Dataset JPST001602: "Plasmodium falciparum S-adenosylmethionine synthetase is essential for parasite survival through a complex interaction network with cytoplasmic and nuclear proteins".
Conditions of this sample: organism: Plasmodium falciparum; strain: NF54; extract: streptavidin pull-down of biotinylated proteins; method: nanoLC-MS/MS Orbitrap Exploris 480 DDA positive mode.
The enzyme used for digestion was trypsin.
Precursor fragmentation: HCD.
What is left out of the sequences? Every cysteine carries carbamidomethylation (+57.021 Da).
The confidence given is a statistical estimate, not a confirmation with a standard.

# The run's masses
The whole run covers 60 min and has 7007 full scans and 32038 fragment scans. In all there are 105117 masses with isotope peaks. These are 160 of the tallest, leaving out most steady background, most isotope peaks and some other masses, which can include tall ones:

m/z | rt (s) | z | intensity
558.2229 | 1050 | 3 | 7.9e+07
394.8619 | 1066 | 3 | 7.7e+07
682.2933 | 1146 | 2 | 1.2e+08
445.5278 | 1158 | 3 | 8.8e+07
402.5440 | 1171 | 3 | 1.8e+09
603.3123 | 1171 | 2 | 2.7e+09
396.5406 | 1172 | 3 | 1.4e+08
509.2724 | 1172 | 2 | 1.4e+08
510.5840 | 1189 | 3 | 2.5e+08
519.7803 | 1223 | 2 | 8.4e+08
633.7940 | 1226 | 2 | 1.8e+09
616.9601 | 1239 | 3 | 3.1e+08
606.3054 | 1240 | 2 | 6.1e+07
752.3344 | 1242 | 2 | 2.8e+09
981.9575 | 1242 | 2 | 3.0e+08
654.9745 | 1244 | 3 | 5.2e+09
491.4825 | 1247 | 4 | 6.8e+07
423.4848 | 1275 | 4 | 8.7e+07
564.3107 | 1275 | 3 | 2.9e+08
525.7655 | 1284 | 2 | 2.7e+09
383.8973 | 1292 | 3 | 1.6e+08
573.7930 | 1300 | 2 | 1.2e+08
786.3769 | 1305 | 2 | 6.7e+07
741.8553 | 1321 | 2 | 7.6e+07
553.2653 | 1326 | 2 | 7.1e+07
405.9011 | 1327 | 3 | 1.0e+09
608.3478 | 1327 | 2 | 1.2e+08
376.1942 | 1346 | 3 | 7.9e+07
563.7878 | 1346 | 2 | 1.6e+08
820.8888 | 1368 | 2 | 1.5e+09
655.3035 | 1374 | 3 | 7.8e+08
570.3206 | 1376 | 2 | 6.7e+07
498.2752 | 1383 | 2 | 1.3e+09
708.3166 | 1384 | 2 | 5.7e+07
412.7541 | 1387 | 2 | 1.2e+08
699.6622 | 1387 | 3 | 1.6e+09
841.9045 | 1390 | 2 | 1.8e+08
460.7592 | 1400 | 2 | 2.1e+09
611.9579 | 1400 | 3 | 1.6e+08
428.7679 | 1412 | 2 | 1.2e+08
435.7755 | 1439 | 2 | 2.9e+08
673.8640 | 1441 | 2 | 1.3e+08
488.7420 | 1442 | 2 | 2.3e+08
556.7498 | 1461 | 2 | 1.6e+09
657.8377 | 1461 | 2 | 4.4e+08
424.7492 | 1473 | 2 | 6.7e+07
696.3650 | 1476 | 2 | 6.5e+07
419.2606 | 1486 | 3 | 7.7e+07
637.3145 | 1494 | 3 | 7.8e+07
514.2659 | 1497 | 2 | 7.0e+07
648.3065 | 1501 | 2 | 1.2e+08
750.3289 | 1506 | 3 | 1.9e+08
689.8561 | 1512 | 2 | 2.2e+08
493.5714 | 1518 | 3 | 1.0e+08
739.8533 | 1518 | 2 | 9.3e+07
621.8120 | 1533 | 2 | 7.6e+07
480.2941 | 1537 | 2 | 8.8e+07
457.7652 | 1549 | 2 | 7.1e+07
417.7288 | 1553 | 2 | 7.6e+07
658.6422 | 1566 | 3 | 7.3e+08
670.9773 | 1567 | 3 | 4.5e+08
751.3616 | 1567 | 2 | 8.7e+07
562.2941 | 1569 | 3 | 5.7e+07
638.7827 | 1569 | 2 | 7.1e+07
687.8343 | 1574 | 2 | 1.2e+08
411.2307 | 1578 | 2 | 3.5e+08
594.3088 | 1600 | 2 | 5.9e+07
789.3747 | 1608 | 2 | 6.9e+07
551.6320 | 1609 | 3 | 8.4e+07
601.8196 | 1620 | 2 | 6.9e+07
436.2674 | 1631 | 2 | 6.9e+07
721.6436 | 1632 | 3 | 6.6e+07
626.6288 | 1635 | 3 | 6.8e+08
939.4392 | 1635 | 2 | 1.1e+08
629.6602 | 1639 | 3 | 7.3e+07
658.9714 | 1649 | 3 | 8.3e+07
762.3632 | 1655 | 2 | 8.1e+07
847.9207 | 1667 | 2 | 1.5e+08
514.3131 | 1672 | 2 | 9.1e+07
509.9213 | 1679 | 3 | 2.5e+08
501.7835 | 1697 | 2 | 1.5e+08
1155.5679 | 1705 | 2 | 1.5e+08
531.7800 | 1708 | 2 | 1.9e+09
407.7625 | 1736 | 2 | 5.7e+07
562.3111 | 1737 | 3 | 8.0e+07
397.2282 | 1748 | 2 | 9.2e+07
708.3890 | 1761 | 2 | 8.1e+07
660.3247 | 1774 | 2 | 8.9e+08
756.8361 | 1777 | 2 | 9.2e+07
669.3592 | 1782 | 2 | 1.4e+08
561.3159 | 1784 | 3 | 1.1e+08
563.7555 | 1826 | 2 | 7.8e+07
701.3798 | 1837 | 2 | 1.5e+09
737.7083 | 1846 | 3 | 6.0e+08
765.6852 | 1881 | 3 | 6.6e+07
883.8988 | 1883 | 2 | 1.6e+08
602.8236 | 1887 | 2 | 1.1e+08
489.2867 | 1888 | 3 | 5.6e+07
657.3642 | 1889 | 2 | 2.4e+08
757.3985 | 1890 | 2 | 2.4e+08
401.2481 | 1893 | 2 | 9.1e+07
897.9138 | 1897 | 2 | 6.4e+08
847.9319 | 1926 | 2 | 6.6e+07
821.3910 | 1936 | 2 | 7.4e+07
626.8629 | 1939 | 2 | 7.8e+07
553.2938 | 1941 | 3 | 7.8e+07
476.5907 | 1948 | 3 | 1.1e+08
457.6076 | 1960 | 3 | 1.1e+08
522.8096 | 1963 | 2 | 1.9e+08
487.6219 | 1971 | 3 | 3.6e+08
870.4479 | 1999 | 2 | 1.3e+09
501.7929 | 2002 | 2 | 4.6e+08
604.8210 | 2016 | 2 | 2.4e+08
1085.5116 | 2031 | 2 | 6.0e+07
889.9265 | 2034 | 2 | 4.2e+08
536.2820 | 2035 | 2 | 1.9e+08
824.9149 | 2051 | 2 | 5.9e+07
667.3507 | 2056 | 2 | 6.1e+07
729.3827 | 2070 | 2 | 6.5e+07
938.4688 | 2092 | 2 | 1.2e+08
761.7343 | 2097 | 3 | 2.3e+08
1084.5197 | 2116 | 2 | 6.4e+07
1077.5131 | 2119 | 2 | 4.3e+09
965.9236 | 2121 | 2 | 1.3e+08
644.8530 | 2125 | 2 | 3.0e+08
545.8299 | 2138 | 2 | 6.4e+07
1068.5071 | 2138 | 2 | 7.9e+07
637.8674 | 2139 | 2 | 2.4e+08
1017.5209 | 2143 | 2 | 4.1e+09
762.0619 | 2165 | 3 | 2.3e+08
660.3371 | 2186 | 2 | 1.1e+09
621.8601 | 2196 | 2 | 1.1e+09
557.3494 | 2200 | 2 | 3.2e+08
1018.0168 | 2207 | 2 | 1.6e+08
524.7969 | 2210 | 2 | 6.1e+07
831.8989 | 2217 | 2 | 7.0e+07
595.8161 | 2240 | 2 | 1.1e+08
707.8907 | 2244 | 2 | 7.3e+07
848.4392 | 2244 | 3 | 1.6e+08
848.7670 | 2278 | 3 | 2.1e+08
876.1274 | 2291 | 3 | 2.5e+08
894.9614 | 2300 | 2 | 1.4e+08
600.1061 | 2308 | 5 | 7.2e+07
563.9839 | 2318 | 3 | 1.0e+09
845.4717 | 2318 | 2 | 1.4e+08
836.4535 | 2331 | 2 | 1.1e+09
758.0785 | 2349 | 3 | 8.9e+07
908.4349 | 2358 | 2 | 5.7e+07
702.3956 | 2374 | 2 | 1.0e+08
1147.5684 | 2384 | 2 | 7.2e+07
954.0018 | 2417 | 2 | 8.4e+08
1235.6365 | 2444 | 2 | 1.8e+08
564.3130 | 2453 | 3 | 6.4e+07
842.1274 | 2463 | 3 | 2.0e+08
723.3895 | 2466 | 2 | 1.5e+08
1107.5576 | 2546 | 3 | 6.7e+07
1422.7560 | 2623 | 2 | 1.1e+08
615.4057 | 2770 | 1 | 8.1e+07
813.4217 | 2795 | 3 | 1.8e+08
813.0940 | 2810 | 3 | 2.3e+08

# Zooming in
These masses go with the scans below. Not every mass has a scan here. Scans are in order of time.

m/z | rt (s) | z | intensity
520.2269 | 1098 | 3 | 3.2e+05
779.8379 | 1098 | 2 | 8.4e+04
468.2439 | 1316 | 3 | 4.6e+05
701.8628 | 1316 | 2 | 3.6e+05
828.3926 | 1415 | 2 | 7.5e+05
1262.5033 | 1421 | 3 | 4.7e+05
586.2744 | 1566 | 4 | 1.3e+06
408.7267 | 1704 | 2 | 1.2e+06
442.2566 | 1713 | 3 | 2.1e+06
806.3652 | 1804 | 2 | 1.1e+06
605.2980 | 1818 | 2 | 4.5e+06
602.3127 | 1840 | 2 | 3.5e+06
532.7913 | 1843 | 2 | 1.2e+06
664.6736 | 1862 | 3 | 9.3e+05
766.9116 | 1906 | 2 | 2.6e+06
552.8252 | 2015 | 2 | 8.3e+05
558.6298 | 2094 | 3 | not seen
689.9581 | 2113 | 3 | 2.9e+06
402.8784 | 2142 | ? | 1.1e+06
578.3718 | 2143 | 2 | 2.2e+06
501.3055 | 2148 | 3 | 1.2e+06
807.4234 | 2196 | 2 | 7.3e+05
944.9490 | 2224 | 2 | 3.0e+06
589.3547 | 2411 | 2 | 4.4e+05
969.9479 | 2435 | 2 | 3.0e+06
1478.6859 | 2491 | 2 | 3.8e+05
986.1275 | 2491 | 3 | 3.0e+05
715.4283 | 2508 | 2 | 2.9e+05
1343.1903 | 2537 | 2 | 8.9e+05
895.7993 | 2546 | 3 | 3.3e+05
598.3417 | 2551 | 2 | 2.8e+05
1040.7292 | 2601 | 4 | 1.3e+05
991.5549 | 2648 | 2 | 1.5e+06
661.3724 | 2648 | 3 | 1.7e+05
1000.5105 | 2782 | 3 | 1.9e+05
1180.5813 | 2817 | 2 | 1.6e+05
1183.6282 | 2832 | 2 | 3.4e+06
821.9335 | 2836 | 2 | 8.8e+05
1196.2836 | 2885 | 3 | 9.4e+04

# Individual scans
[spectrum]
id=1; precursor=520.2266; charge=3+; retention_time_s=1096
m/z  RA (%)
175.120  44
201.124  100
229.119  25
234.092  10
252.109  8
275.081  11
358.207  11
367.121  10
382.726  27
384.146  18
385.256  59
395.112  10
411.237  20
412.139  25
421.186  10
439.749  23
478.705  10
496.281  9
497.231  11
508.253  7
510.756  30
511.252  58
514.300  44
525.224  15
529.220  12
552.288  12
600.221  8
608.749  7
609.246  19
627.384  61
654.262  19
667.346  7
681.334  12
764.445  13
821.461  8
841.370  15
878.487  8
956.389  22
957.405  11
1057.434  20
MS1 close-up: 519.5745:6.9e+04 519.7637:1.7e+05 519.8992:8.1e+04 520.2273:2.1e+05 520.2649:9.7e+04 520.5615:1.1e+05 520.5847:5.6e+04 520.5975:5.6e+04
Assignment: DIICTN[+0.9840]CEGHGGPK
ID confidence: 99%
Annotated peaks: {"201.124": "a2", "229.119": "b2", "252.109": "internal GHG", "358.207": "y4", "421.186": "y8++", "478.705": "y9++", "529.220": "y10++", "552.288": "y6", "600.221": "y11-H2O++", "609.246": "y11++", "681.334": "y7", "841.370": "y8", "956.389": "y9", "1057.434": "y10"}

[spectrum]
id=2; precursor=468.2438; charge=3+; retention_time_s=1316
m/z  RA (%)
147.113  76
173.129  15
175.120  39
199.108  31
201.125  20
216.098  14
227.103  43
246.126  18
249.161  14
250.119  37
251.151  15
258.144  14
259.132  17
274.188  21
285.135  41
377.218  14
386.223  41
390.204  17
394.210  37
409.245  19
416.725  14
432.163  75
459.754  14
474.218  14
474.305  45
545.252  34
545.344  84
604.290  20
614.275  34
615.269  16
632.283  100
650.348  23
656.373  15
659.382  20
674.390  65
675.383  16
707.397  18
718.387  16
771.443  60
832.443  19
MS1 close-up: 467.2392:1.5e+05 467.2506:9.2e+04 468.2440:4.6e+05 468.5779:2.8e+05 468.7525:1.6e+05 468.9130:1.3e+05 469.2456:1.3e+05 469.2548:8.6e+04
Assignment: RCDISPEASIVR
ID confidence: 99%
Annotated peaks: {"173.129": "internal IS-CO", "175.120": "y1", "199.108": "internal PE-CO", "201.125": "internal IS", "227.103": "internal PE", "274.188": "y2", "377.218": "y7-H2O++", "386.223": "y7++", "432.163": "b3", "474.305": "y4", "545.252": "b4", "545.344": "y5", "604.290": "a5", "614.275": "b5-H2O", "632.283": "b5", "656.373": "y6-H2O", "674.390": "y6", "771.443": "y7"}

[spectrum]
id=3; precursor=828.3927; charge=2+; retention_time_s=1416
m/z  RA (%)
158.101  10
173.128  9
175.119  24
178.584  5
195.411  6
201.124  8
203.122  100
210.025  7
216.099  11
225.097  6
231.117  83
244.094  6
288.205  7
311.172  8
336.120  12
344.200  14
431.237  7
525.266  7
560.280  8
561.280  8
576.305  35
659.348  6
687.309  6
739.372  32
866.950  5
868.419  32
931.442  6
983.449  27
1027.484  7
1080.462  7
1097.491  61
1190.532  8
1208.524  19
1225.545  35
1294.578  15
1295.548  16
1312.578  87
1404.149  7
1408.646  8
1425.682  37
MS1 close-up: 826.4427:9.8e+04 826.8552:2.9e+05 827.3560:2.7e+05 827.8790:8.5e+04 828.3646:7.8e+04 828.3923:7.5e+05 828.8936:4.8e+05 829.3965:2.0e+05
Assignment: MVLSQNDEYSNSIR
ID confidence: 99%
Annotated peaks: {"173.128": "internal LS-CO", "175.119": "y1", "201.124": "internal LS", "203.122": "a2", "216.099": "internal SQ", "231.117": "b2", "288.205": "y2", "344.200": "b3", "431.237": "b4", "576.305": "y5", "739.372": "y6", "868.419": "y7", "983.449": "y8", "1080.462": "b9", "1097.491": "y9", "1208.524": "y10-NH3", "1225.545": "y10", "1294.578": "y11-H2O", "1295.548": "y11-NH3", "1312.578": "y11", "1408.646": "y12-NH3", "1425.682": "y12"}

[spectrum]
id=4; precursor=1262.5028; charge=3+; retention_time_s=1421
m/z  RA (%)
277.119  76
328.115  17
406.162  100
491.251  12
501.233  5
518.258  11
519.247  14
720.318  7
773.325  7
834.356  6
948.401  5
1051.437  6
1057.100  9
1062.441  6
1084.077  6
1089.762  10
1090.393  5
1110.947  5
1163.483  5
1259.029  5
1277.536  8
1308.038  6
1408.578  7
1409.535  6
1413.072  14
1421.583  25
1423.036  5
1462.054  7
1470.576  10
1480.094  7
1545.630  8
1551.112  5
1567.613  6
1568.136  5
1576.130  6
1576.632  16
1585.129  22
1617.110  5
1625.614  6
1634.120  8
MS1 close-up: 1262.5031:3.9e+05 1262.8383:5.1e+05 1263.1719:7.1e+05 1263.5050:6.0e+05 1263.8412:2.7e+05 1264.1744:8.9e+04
Assignment: unknown

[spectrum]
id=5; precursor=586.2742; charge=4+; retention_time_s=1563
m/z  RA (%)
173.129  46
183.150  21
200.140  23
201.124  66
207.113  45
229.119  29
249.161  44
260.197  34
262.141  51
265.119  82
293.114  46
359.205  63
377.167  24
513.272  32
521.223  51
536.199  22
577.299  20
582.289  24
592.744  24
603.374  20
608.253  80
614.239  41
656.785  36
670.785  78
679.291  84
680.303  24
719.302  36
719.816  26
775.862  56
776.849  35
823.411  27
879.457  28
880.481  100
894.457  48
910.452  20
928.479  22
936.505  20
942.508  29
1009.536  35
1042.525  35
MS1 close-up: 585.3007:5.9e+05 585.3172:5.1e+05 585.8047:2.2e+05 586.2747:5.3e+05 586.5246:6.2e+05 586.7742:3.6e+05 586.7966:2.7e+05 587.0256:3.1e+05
Assignment: GVNCCTFHHNLPLIASGSDDK
ID confidence: 90%
Annotated peaks: {"262.141": "y2", "377.167": "y3", "521.223": "y5", "608.253": "y6", "614.239": "b10++", "670.785": "b11++", "679.291": "y7", "719.302": "b12++", "775.862": "b13++"}

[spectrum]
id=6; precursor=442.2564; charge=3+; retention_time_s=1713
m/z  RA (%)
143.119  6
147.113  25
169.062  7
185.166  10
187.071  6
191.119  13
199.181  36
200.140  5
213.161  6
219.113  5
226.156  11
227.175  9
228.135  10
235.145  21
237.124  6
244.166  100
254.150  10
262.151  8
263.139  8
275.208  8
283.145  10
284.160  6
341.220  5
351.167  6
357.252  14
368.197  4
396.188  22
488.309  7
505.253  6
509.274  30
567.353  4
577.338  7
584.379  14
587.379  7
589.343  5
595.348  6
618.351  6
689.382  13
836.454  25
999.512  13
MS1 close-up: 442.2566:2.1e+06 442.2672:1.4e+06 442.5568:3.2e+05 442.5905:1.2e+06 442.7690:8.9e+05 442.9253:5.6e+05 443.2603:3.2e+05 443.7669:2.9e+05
Assignment: IIVYFADEVKK
ID confidence: 99%
Annotated peaks: {"147.113": "y1", "199.181": "a2", "227.175": "b2", "275.208": "y2", "357.252": "y3-NH3", "618.351": "y5", "689.382": "y6", "836.454": "y7", "999.512": "y8"}

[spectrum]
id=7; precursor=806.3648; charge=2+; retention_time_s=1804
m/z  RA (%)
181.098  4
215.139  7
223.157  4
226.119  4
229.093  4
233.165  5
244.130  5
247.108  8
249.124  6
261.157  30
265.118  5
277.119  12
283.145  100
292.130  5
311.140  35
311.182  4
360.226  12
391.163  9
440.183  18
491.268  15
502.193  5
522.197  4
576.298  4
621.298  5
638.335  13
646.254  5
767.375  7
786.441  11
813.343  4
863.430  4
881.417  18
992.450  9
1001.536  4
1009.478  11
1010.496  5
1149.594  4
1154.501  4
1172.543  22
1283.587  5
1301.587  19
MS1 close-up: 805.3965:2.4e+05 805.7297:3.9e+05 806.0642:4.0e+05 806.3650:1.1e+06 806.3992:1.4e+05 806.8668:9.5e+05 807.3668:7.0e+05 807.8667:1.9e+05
Assignment: YFEYQNEFMVNK
ID confidence: 99%
Annotated peaks: {"244.130": "y2-NH3", "249.124": "internal FE-CO", "261.157": "y2", "277.119": "internal FE", "283.145": "a2", "292.130": "internal YQ", "311.140": "b2", "360.226": "y3", "391.163": "internal NEF", "440.183": "b3", "491.268": "y4", "638.335": "y5", "767.375": "y6", "881.417": "y7", "992.450": "y8-NH3", "1009.478": "y8", "1172.543": "y9", "1283.587": "y10-H2O", "1301.587": "y10"}

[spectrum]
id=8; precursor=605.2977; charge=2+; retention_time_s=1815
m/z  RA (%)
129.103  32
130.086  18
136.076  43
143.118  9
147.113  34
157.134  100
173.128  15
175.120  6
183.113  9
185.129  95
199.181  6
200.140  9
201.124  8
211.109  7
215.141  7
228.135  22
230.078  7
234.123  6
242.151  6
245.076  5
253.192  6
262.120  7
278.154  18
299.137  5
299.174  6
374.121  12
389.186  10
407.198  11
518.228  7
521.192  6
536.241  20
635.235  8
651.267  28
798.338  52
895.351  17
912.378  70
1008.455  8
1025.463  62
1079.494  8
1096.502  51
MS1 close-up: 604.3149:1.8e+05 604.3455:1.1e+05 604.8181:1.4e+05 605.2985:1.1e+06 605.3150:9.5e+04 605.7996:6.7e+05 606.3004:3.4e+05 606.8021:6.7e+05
Assignment: IALNFDEEMK
ID confidence: 99%
Annotated peaks: {"129.103": "y1-H2O", "130.086": "y1-NH3", "147.113": "y1", "157.134": "a2", "185.129": "b2", "200.140": "internal LN-CO", "228.135": "internal LN", "234.123": "internal NF-CO", "245.076": "internal DE", "262.120": "internal NF", "278.154": "y2", "299.174": "internal ALN", "374.121": "internal DEE", "389.186": "y3-H2O", "407.198": "y3", "518.228": "y4-H2O", "521.192": "internal FDEE", "536.241": "y4", "651.267": "y5", "798.338": "y6", "895.351": "y7-NH3", "912.378": "y7", "1025.463": "y8", "1096.502": "y9"}

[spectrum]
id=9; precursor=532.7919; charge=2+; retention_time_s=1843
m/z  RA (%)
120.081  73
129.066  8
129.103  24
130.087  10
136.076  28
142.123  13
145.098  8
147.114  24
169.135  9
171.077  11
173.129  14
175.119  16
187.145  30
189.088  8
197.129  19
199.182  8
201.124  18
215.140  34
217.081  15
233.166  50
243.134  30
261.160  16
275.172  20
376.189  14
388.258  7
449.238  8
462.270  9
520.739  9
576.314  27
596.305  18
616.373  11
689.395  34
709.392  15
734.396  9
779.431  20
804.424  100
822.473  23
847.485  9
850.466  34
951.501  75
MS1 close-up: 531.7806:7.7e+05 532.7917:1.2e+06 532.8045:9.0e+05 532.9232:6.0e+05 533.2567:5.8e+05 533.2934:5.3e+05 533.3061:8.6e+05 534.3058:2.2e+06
Assignment: IFDLNSISR
ID confidence: 99%
Annotated peaks: {"120.081": "imm F", "173.129": "internal SI-CO", "175.119": "y1", "201.124": "internal SI", "233.166": "a2", "261.160": "b2", "376.189": "b3", "462.270": "y4", "576.314": "y5", "689.395": "y6", "804.424": "y7", "951.501": "y8"}

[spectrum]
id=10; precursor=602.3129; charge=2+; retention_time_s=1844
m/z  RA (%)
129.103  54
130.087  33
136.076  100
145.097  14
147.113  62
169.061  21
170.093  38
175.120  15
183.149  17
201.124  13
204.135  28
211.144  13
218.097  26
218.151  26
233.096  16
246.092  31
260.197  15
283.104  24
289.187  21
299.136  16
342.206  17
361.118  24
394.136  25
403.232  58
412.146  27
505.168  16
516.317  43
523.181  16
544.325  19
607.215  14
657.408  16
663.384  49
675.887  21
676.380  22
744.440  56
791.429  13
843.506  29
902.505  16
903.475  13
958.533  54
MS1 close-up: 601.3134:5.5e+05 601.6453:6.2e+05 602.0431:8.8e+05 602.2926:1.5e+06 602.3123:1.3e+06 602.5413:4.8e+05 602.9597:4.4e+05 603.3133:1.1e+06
Assignment: NMDVSIANALR
ID confidence: 99%
Annotated peaks: {"175.120": "y1", "218.097": "a2", "246.092": "b2", "361.118": "b3", "544.325": "y5", "657.408": "y6", "744.440": "y7", "843.506": "y8", "958.533": "y9"}

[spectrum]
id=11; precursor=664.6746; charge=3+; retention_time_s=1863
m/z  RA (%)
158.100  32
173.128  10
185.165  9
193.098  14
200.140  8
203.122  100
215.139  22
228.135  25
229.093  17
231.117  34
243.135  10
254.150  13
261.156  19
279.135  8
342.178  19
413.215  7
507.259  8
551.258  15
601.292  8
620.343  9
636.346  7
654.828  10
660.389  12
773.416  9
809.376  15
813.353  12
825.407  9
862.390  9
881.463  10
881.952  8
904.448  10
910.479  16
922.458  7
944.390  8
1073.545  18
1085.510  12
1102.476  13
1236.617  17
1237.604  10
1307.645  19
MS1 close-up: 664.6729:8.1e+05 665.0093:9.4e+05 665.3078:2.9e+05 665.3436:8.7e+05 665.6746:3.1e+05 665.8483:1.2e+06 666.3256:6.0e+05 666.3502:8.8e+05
Assignment: MVINNLAYYHDLGNINK
ID confidence: 90%
Annotated peaks: {"200.140": "internal IN-CO", "203.122": "a2", "228.135": "internal IN", "229.093": "internal NN", "231.117": "b2", "261.156": "y2", "342.178": "internal INN", "413.215": "internal NNLA", "601.292": "b10-H2O++", "773.416": "y7", "881.463": "y15++", "910.479": "y8", "922.458": "y16-NH3++", "1073.545": "y9", "1236.617": "y10", "1307.645": "y11"}

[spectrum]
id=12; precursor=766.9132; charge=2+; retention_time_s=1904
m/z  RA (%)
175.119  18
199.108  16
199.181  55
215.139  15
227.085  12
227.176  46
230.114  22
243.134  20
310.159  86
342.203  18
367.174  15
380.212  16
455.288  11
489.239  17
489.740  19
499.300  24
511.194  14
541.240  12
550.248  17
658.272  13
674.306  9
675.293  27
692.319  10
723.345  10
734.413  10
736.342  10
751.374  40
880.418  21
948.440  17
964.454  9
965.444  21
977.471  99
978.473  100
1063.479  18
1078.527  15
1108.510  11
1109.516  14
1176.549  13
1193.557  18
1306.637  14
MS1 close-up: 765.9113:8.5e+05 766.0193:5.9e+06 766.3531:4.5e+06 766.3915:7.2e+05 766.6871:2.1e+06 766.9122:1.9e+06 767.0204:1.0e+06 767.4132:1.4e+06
Assignment: ILLDLNQNEIHPN
ID confidence: 99%
Annotated peaks: {"199.181": "a2", "227.176": "b2", "230.114": "y2", "342.203": "internal LLD", "367.174": "y3", "455.288": "b4", "723.345": "y6", "965.444": "y8", "1078.527": "y9", "1193.557": "y10", "1306.637": "y11"}

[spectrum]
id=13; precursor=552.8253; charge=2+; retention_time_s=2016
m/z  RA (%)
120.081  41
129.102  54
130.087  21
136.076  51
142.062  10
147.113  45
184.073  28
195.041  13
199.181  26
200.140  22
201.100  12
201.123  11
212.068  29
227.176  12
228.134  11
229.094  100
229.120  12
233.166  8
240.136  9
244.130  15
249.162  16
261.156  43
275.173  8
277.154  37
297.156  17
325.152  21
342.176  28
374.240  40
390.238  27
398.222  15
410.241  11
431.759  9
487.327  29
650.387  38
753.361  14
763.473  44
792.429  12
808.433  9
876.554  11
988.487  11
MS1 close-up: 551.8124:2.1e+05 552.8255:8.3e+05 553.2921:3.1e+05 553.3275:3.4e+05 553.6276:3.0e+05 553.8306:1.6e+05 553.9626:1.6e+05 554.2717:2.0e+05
Assignment: NNILYILNK
ID confidence: 99%
Annotated peaks: {"129.102": "y1-H2O", "130.087": "y1-NH3", "136.076": "imm Y", "147.113": "y1", "199.181": "internal IL-CO", "200.140": "internal NI-CO", "201.100": "a2", "212.068": "b2-NH3", "227.176": "internal IL", "228.134": "internal NI", "229.094": "b2", "244.130": "y2-NH3", "249.162": "internal LY-CO", "261.156": "y2", "277.154": "internal LY", "325.152": "b3-NH3", "342.176": "b3", "374.240": "y3", "390.238": "internal ILY", "487.327": "y4", "650.387": "y5", "763.473": "y6", "876.554": "y7"}

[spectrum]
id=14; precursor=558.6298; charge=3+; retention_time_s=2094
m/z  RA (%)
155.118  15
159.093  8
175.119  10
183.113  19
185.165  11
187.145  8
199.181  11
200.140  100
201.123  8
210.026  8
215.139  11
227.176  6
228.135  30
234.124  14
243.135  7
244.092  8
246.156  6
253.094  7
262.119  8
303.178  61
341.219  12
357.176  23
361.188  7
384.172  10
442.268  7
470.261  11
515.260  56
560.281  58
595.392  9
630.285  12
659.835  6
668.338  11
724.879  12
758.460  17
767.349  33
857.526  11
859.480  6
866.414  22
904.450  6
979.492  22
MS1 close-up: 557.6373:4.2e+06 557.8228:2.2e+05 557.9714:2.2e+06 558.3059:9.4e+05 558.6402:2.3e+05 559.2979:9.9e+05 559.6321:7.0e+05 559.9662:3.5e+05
Assignment: unidentified

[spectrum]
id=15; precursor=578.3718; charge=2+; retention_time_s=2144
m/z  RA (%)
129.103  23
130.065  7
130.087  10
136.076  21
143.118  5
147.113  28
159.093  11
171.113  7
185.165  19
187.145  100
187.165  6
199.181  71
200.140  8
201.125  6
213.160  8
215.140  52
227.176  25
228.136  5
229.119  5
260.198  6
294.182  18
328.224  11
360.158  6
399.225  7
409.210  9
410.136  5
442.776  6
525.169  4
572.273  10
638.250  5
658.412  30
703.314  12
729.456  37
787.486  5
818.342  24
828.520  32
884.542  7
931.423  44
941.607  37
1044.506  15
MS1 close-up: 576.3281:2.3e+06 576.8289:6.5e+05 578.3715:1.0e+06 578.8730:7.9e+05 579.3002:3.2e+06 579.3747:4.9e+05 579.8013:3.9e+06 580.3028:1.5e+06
Assignment: TIIVAPTSLLK
ID confidence: 99%
Annotated peaks: {"129.103": "y1-H2O", "130.087": "y1-NH3", "143.118": "internal VA-CO", "147.113": "y1", "171.113": "internal VA", "185.165": "internal IV-CO", "187.145": "a2", "201.125": "internal SL", "213.160": "internal IV", "215.140": "b2", "260.198": "y2", "328.224": "b3", "399.225": "internal PTSL", "658.412": "y6", "729.456": "y7", "828.520": "y8", "941.607": "y9"}
Apparently also in the isolation window: ILIDMYDFK [z=2] - b2 227.176, y2 294.182, y3 409.210, y4 572.273, y5 703.314, y6 818.342, y7 931.423, y8 1044.506

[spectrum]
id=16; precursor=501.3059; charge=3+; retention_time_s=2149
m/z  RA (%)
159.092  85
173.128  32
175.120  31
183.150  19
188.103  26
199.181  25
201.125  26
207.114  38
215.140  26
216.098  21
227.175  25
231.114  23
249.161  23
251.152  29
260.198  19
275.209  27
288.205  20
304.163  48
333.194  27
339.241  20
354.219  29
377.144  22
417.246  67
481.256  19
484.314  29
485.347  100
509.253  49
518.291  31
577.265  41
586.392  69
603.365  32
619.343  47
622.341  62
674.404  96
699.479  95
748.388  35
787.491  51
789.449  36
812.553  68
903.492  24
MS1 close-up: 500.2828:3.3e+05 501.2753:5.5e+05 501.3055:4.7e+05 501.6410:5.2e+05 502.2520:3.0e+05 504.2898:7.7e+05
Assignment: ISFDNLIITPIKK
ID confidence: 99%
Annotated peaks: {"173.128": "a2", "201.125": "b2", "275.209": "y2", "339.241": "internal PIK", "377.144": "internal FDN", "485.347": "y4", "577.265": "b5", "586.392": "y5", "699.479": "y6"}

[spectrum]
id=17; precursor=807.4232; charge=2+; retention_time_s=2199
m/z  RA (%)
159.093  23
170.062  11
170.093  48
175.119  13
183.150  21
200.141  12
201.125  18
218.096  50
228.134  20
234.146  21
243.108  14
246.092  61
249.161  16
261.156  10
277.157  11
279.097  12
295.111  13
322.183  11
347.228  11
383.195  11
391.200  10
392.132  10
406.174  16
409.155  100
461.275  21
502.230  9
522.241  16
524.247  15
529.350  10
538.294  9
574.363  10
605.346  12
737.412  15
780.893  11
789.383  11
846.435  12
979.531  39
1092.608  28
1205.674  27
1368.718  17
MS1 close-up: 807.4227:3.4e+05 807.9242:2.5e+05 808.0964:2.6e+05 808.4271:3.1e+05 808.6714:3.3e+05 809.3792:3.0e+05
Assignment: NMYLINQYINLSK
ID confidence: 99%
Annotated peaks: {"200.141": "internal IN-CO", "201.125": "internal LS", "218.096": "a2", "228.134": "internal IN", "234.146": "y2", "243.108": "internal NQ", "246.092": "b2", "249.161": "internal YL-CO", "277.157": "internal YL", "295.111": "internal MY", "347.228": "y3", "391.200": "internal YIN", "392.132": "b3-NH3", "406.174": "internal NQY", "409.155": "b3", "461.275": "y4", "522.241": "b4", "538.294": "y9-NH3++", "574.363": "y5", "737.412": "y6", "979.531": "y8", "1092.608": "y9", "1205.674": "y10"}

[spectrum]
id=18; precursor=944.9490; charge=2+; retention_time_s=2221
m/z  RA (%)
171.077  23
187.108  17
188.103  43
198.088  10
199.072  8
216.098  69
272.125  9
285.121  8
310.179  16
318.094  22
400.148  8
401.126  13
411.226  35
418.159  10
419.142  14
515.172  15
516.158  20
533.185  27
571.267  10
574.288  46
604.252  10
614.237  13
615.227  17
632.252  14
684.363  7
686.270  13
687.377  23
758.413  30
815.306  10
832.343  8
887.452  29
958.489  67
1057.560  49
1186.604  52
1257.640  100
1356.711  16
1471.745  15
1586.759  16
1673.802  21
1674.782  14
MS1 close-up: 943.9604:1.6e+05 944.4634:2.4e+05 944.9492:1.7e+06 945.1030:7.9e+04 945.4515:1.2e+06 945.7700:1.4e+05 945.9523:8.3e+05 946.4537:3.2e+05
Assignment: NTSDDVAEVAEALYTYK
ID confidence: 99%
Annotated peaks: {"188.103": "a2", "198.088": "b2-H2O", "199.072": "b2-NH3", "216.098": "b2", "272.125": "internal AEA", "285.121": "b3-H2O", "310.179": "y2", "318.094": "internal SDD", "400.148": "b4-H2O", "401.126": "b4-NH3", "411.226": "y3", "418.159": "b4", "419.142": "internal TSDD", "515.172": "b5-H2O", "516.158": "b5-NH3", "533.185": "b5", "574.288": "y4", "614.237": "b6-H2O", "615.227": "b6-NH3", "632.252": "b6", "686.270": "b7-NH3", "687.377": "y5", "758.413": "y6", "815.306": "b8-NH3", "832.343": "b8", "887.452": "y7", "958.489": "y8", "1057.560": "y9", "1186.604": "y10", "1257.640": "y11", "1356.711": "y12", "1471.745": "y13", "1586.759": "y14", "1673.802": "y15"}

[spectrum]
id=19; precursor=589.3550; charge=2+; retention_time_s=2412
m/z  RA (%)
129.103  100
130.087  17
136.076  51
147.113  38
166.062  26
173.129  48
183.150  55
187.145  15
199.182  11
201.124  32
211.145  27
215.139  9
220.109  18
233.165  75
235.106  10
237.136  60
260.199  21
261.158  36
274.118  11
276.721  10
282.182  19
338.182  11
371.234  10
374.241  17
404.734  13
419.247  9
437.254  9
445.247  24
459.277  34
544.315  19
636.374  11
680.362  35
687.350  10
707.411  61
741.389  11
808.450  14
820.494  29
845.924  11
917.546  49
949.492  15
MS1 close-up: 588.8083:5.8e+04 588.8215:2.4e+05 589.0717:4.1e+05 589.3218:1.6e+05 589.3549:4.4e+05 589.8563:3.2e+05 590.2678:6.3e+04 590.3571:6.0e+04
Assignment: FLPLAYVLNK
ID confidence: 99%
Annotated peaks: {"129.103": "y1-H2O", "130.087": "y1-NH3", "136.076": "imm Y", "147.113": "y1", "233.165": "a2", "261.158": "b2", "282.182": "internal PLA", "374.241": "y3", "445.247": "internal PLAY", "459.277": "y8++", "544.315": "internal PLAYV", "636.374": "y5", "707.411": "y6", "820.494": "y7", "917.546": "b8"}

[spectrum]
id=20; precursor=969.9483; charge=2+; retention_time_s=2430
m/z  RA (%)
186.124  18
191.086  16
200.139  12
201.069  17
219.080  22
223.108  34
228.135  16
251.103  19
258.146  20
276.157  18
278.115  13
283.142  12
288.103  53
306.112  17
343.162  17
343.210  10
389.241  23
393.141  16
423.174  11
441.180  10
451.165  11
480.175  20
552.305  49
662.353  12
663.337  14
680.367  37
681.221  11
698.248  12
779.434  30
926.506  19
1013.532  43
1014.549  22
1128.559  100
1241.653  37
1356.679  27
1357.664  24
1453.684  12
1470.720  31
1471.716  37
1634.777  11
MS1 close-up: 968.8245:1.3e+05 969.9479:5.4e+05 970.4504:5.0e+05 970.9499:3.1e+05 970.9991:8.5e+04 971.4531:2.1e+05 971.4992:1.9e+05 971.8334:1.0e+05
Assignment: MSSYNDIDSFVQYLEK
ID confidence: 99%
Annotated peaks: {"191.086": "a2", "200.139": "internal VQ-CO", "201.069": "b2-H2O", "219.080": "b2", "223.108": "internal SY-CO", "228.135": "internal VQ", "251.103": "internal SY", "258.146": "y2-H2O", "276.157": "y2", "278.115": "a3", "288.103": "b3-H2O", "306.112": "b3", "343.162": "internal NDI", "389.241": "y3", "393.141": "internal YND", "451.165": "b4-H2O", "480.175": "internal SYND", "552.305": "y4", "662.353": "y5-H2O", "663.337": "y5-NH3", "680.367": "y5", "681.221": "b6-NH3", "698.248": "b6", "779.434": "y6", "926.506": "y7", "1013.532": "y8", "1128.559": "y9", "1241.653": "y10", "1356.679": "y11", "1453.684": "y12-NH3", "1470.720": "y12", "1471.716": "y12 13C"}

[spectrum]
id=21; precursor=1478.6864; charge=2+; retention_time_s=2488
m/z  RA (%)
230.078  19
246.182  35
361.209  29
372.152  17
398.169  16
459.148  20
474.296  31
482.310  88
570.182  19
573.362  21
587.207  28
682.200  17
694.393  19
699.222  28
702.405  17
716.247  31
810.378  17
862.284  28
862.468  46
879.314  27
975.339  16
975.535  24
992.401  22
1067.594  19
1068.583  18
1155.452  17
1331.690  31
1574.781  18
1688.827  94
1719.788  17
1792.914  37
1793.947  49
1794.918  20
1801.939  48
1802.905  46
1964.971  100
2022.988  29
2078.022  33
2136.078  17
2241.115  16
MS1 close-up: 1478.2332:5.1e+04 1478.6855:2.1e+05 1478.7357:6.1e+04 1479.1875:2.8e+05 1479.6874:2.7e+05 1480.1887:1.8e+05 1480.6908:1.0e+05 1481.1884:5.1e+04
Assignment: NDDNQEYIYINNENELLCEVIDVK
ID confidence: 99%
Annotated peaks: {"230.078": "b2", "246.182": "y2", "361.209": "y3", "372.152": "internal NQE", "459.148": "b4", "474.296": "y4", "570.182": "b5-NH3", "573.362": "y5", "587.207": "b5", "699.222": "b6-NH3", "702.405": "y6", "716.247": "b6", "862.284": "b7-NH3", "879.314": "b7", "992.401": "b8", "1155.452": "b9", "1331.690": "y11", "1574.781": "y13", "1688.827": "y14", "1964.971": "y16", "2241.115": "y18"}

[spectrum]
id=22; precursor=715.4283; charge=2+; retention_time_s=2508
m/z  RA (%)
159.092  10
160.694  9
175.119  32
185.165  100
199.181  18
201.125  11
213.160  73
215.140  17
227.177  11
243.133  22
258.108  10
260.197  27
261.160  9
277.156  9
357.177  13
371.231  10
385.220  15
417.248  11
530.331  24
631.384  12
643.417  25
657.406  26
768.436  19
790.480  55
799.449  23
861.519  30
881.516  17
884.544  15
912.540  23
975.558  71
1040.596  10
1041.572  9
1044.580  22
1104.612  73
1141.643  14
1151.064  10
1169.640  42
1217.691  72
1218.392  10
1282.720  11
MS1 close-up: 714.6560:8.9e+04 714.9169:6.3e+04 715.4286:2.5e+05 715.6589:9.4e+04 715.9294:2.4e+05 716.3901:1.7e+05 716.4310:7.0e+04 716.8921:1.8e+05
Assignment: LVLENAFIIIER
ID confidence: 99%
Annotated peaks: {"175.119": "y1", "185.165": "a2", "199.181": "internal II-CO", "213.160": "b2", "215.140": "internal LE-CO", "227.177": "internal II", "243.133": "internal LE", "261.160": "internal FI", "357.177": "internal LEN", "417.248": "y3", "530.331": "y4", "643.417": "y5", "790.480": "y6", "861.519": "y7", "975.558": "y8", "1104.612": "y9", "1217.691": "y10"}

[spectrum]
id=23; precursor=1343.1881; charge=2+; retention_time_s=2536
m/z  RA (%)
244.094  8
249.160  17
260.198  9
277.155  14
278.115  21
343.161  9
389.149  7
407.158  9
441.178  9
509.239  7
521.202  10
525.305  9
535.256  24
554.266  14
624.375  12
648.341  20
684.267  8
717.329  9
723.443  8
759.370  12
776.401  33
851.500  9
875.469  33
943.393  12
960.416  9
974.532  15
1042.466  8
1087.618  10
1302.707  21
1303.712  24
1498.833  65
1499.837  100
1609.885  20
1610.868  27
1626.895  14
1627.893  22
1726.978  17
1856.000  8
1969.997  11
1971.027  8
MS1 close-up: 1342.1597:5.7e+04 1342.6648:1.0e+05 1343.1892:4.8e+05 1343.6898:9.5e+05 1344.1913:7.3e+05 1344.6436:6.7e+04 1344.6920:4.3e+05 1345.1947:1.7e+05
Assignment: YLYNYNEVQPVSQLVVQICDIK
ID confidence: 99%
Annotated peaks: {"244.094": "internal NE", "249.160": "a2", "260.198": "y2", "277.155": "b2", "278.115": "internal YN", "343.161": "internal NEV", "389.149": "internal ICD", "407.158": "internal YNE", "441.178": "internal YNY", "521.202": "internal NYNE", "525.305": "internal PVSQL", "535.256": "y4", "554.266": "b4", "624.375": "internal PVSQLV", "648.341": "y5", "717.329": "b5", "759.370": "y6-NH3", "776.401": "y6", "875.469": "y7", "943.393": "b7-NH3", "960.416": "b7", "974.532": "y8", "1042.466": "b8-NH3", "1087.618": "y9", "1302.707": "y11", "1303.712": "y11 13C", "1498.833": "y13", "1499.837": "y13 13C", "1609.885": "y14-NH3", "1626.895": "y14", "1627.893": "y14 13C"}

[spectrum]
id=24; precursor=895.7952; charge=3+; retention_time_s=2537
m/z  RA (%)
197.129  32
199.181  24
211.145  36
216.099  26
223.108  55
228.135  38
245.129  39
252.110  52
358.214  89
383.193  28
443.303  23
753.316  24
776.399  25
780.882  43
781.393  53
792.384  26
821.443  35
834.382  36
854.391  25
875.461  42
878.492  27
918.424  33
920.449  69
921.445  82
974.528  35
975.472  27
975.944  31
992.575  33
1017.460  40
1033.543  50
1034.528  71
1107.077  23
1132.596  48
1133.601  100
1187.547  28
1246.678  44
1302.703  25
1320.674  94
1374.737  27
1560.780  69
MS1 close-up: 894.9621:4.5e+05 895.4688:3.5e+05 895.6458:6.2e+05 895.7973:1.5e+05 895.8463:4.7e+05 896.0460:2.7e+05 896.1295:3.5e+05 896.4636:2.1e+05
The same neutral mass as scan 23, in a different charge state and at about the same time. Recurring here: that scan's y6, y7, y8 and y11.
Assignment: YLYNYNEVQPVSQLVVQICDIK
ID confidence: 60%
Annotated peaks: {"776.399": "y6", "875.461": "y7", "974.528": "y8", "1302.703": "y11"}

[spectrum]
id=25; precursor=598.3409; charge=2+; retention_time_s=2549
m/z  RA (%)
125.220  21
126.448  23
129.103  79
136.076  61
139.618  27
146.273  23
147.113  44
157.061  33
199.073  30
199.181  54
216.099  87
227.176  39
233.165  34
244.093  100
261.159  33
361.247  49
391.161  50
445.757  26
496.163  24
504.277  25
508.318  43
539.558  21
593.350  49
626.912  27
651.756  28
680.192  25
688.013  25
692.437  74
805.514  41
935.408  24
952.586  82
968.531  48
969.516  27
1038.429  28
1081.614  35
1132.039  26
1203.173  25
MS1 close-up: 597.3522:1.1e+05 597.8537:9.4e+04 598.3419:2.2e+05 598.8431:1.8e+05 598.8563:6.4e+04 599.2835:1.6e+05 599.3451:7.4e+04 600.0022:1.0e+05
Assignment: NEFLALFLTK
ID confidence: 99%
Annotated peaks: {"129.103": "y1-H2O", "147.113": "y1", "216.099": "a2", "233.165": "internal FL-CO", "244.093": "b2", "261.159": "internal FL", "361.247": "y3", "391.161": "b3", "508.318": "y4", "692.437": "y6", "805.514": "y7", "952.586": "y8", "1081.614": "y9"}

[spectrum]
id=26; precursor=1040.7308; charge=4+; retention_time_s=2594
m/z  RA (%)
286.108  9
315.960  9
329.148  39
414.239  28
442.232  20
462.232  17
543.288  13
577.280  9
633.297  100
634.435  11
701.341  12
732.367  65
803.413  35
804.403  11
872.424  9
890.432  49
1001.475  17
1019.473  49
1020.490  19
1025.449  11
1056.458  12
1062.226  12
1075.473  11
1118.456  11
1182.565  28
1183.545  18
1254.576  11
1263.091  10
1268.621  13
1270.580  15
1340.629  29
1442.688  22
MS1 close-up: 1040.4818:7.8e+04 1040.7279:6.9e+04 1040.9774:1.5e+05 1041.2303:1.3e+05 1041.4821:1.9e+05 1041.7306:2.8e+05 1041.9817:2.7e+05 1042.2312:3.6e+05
Assignment: unknown

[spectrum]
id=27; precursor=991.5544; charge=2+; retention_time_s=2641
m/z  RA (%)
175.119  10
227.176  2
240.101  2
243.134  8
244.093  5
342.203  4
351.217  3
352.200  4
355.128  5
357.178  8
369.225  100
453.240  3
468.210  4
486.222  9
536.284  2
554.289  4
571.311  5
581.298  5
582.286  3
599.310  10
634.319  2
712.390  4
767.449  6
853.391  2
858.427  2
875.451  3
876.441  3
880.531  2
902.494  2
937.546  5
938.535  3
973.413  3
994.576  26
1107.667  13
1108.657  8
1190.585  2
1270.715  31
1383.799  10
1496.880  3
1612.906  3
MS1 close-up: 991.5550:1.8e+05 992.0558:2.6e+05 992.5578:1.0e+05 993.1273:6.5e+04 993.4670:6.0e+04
Assignment: LEQDLIYLGGLGIIDPPR
ID confidence: 99%
Annotated peaks: {"175.119": "y1", "227.176": "internal LI", "243.134": "b2", "244.093": "internal QD", "342.203": "internal DLI", "351.217": "y3-H2O", "352.200": "y3-NH3", "357.178": "internal QDL", "369.225": "y3", "468.210": "b4-H2O", "486.222": "b4", "571.311": "a5", "581.298": "b5-H2O", "582.286": "b5-NH3", "599.310": "b5", "712.390": "b6", "767.449": "y7", "858.427": "b7-NH3", "875.451": "b7", "880.531": "y8", "937.546": "y9", "994.576": "y10", "1107.667": "y11", "1270.715": "y12", "1383.799": "y13", "1496.880": "y14"}

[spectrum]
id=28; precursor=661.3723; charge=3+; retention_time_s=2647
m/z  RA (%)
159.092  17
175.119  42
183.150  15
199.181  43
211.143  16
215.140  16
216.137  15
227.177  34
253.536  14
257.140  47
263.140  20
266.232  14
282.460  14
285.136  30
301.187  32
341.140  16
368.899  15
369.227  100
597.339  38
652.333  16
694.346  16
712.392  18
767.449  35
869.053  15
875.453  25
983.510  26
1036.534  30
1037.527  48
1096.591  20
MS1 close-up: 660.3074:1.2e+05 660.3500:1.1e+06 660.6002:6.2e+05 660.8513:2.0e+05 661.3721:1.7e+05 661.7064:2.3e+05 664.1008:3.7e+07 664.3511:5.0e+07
The same neutral mass as scan 27, at another charge and at about the same time. Shared peaks include scan 27's b6, b7, y1, y3 and y7.
Assignment: LEQDLIYLGGLGIIDPPR
ID confidence: 90%
Annotated peaks: {"175.119": "y1", "215.140": "a2", "369.227": "y3", "597.339": "y5", "712.392": "b6", "767.449": "y7", "875.453": "b7"}

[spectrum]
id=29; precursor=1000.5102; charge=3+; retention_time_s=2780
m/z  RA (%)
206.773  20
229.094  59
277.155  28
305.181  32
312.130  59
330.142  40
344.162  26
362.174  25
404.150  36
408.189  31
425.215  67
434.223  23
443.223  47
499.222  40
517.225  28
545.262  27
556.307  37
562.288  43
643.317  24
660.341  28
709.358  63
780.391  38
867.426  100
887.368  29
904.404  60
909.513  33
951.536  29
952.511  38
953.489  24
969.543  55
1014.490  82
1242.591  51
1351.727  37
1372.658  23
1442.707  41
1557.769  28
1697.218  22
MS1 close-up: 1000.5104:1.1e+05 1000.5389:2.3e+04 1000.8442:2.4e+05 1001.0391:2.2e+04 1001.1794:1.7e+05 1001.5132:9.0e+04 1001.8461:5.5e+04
Assignment: NNTIIVTNVPTYLNAEDIFSAFQETGK
ID confidence: 99%
Annotated peaks: {"229.094": "b2", "277.155": "internal YL", "305.181": "y3", "312.130": "b3-H2O", "330.142": "b3", "344.162": "internal PTY-H2O", "362.174": "internal PTY", "425.215": "b4-H2O", "434.223": "y4", "443.223": "b4", "545.262": "y5-NH3", "556.307": "b5", "562.288": "y5", "660.341": "internal PTYLNA", "709.358": "y6", "780.391": "y7", "867.426": "y8", "951.536": "b9-H2O", "952.511": "b9-NH3", "969.543": "b9", "1014.490": "y9", "1242.591": "y11", "1442.707": "y13"}

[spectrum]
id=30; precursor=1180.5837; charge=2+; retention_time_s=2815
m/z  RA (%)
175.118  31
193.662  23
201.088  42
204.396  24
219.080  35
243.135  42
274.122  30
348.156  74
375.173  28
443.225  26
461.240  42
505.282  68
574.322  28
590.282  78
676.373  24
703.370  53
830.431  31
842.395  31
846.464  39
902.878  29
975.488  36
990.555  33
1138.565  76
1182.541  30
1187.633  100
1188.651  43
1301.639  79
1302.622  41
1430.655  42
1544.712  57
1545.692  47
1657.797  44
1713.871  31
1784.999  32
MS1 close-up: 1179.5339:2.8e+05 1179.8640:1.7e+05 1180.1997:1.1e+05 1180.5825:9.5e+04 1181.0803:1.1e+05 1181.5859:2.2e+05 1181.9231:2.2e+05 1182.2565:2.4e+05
Assignment: EAFIELLNEYYENNILNMK
ID confidence: 99%
Annotated peaks: {"201.088": "b2", "243.135": "internal IE", "348.156": "b3", "375.173": "y3-NH3", "443.225": "b4-H2O", "461.240": "b4", "505.282": "y4", "590.282": "b5", "703.370": "b6", "846.464": "y7", "975.488": "y8", "1138.565": "y9", "1301.639": "y10", "1430.655": "y11", "1544.712": "y12", "1657.797": "y13"}

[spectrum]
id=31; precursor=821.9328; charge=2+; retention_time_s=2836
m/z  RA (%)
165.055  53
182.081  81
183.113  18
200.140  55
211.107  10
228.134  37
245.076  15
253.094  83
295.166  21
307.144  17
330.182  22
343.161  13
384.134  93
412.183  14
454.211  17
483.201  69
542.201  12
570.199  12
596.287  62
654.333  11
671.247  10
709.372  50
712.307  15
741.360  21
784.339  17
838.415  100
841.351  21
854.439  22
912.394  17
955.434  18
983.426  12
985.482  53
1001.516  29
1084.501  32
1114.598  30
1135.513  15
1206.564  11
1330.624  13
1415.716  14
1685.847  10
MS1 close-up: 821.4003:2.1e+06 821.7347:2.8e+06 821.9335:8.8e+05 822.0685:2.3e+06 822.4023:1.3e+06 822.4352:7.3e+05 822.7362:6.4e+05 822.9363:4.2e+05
Assignment: NLDSVLFLSSLFCK
ID confidence: 99%
Annotated peaks: {"200.140": "a2", "211.107": "b2-NH3", "228.134": "b2", "307.144": "y2", "343.161": "b3", "412.183": "b4-H2O", "454.211": "y3", "654.333": "y5", "741.360": "y6", "854.439": "y7", "1001.516": "y8", "1114.598": "y9", "1415.716": "y12"}

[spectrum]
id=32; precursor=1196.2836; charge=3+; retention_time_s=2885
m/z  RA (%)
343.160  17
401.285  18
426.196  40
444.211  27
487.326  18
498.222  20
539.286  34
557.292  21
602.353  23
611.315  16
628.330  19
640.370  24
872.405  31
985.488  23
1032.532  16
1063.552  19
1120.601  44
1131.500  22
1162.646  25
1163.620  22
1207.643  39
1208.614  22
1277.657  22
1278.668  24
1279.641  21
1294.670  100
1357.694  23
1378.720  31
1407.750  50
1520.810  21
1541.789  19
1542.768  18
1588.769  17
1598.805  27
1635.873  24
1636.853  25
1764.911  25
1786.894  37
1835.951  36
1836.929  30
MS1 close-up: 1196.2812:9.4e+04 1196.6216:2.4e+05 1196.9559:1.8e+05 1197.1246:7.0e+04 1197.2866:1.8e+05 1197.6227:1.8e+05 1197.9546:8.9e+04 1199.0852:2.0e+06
Assignment: no reliable match

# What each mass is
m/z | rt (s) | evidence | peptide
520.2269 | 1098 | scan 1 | DIICTN[+0.9840]CEGHGGPK
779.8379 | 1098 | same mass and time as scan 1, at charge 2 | DIICTN[+0.9840]CEGHGGPK
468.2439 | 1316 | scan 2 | RCDISPEASIVR
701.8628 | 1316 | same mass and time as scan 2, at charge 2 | RCDISPEASIVR
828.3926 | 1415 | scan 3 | MVLSQNDEYSNSIR
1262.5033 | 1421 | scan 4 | not assigned
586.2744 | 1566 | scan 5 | GVNCCTFHHNLPLIASGSDDK
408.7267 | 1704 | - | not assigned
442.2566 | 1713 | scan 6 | IIVYFADEVKK
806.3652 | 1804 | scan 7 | YFEYQNEFMVNK
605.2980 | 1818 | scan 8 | IALNFDEEMK
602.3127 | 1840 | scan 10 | NMDVSIANALR
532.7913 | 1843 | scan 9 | IFDLNSISR
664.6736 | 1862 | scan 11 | MVINNLAYYHDLGNINK
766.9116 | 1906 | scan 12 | ILLDLNQNEIHPN
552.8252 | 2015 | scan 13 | NNILYILNK
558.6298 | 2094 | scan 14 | not assigned
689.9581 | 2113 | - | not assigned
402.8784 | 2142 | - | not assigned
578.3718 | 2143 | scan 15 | TIIVAPTSLLK
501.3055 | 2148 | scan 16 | ISFDNLIITPIKK
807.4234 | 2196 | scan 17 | NMYLINQYINLSK
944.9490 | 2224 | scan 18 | NTSDDVAEVAEALYTYK
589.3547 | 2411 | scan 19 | FLPLAYVLNK
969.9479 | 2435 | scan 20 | MSSYNDIDSFVQYLEK
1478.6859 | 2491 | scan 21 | NDDNQEYIYINNENELLCEVIDVK
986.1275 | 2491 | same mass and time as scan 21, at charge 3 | NDDNQEYIYINNENELLCEVIDVK
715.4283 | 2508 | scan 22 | LVLENAFIIIER
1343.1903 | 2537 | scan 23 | YLYNYNEVQPVSQLVVQICDIK
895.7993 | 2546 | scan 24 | YLYNYNEVQPVSQLVVQICDIK (uncertain)
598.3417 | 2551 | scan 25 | NEFLALFLTK
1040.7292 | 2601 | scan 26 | not assigned
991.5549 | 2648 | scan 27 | LEQDLIYLGGLGIIDPPR
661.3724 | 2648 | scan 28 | LEQDLIYLGGLGIIDPPR
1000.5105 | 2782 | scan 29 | NNTIIVTNVPTYLNAEDIFSAFQETGK
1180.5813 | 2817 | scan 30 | EAFIELLNEYYENNILNMK
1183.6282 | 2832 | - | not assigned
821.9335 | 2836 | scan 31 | NLDSVLFLSSLFCK
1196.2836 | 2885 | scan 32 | not assigned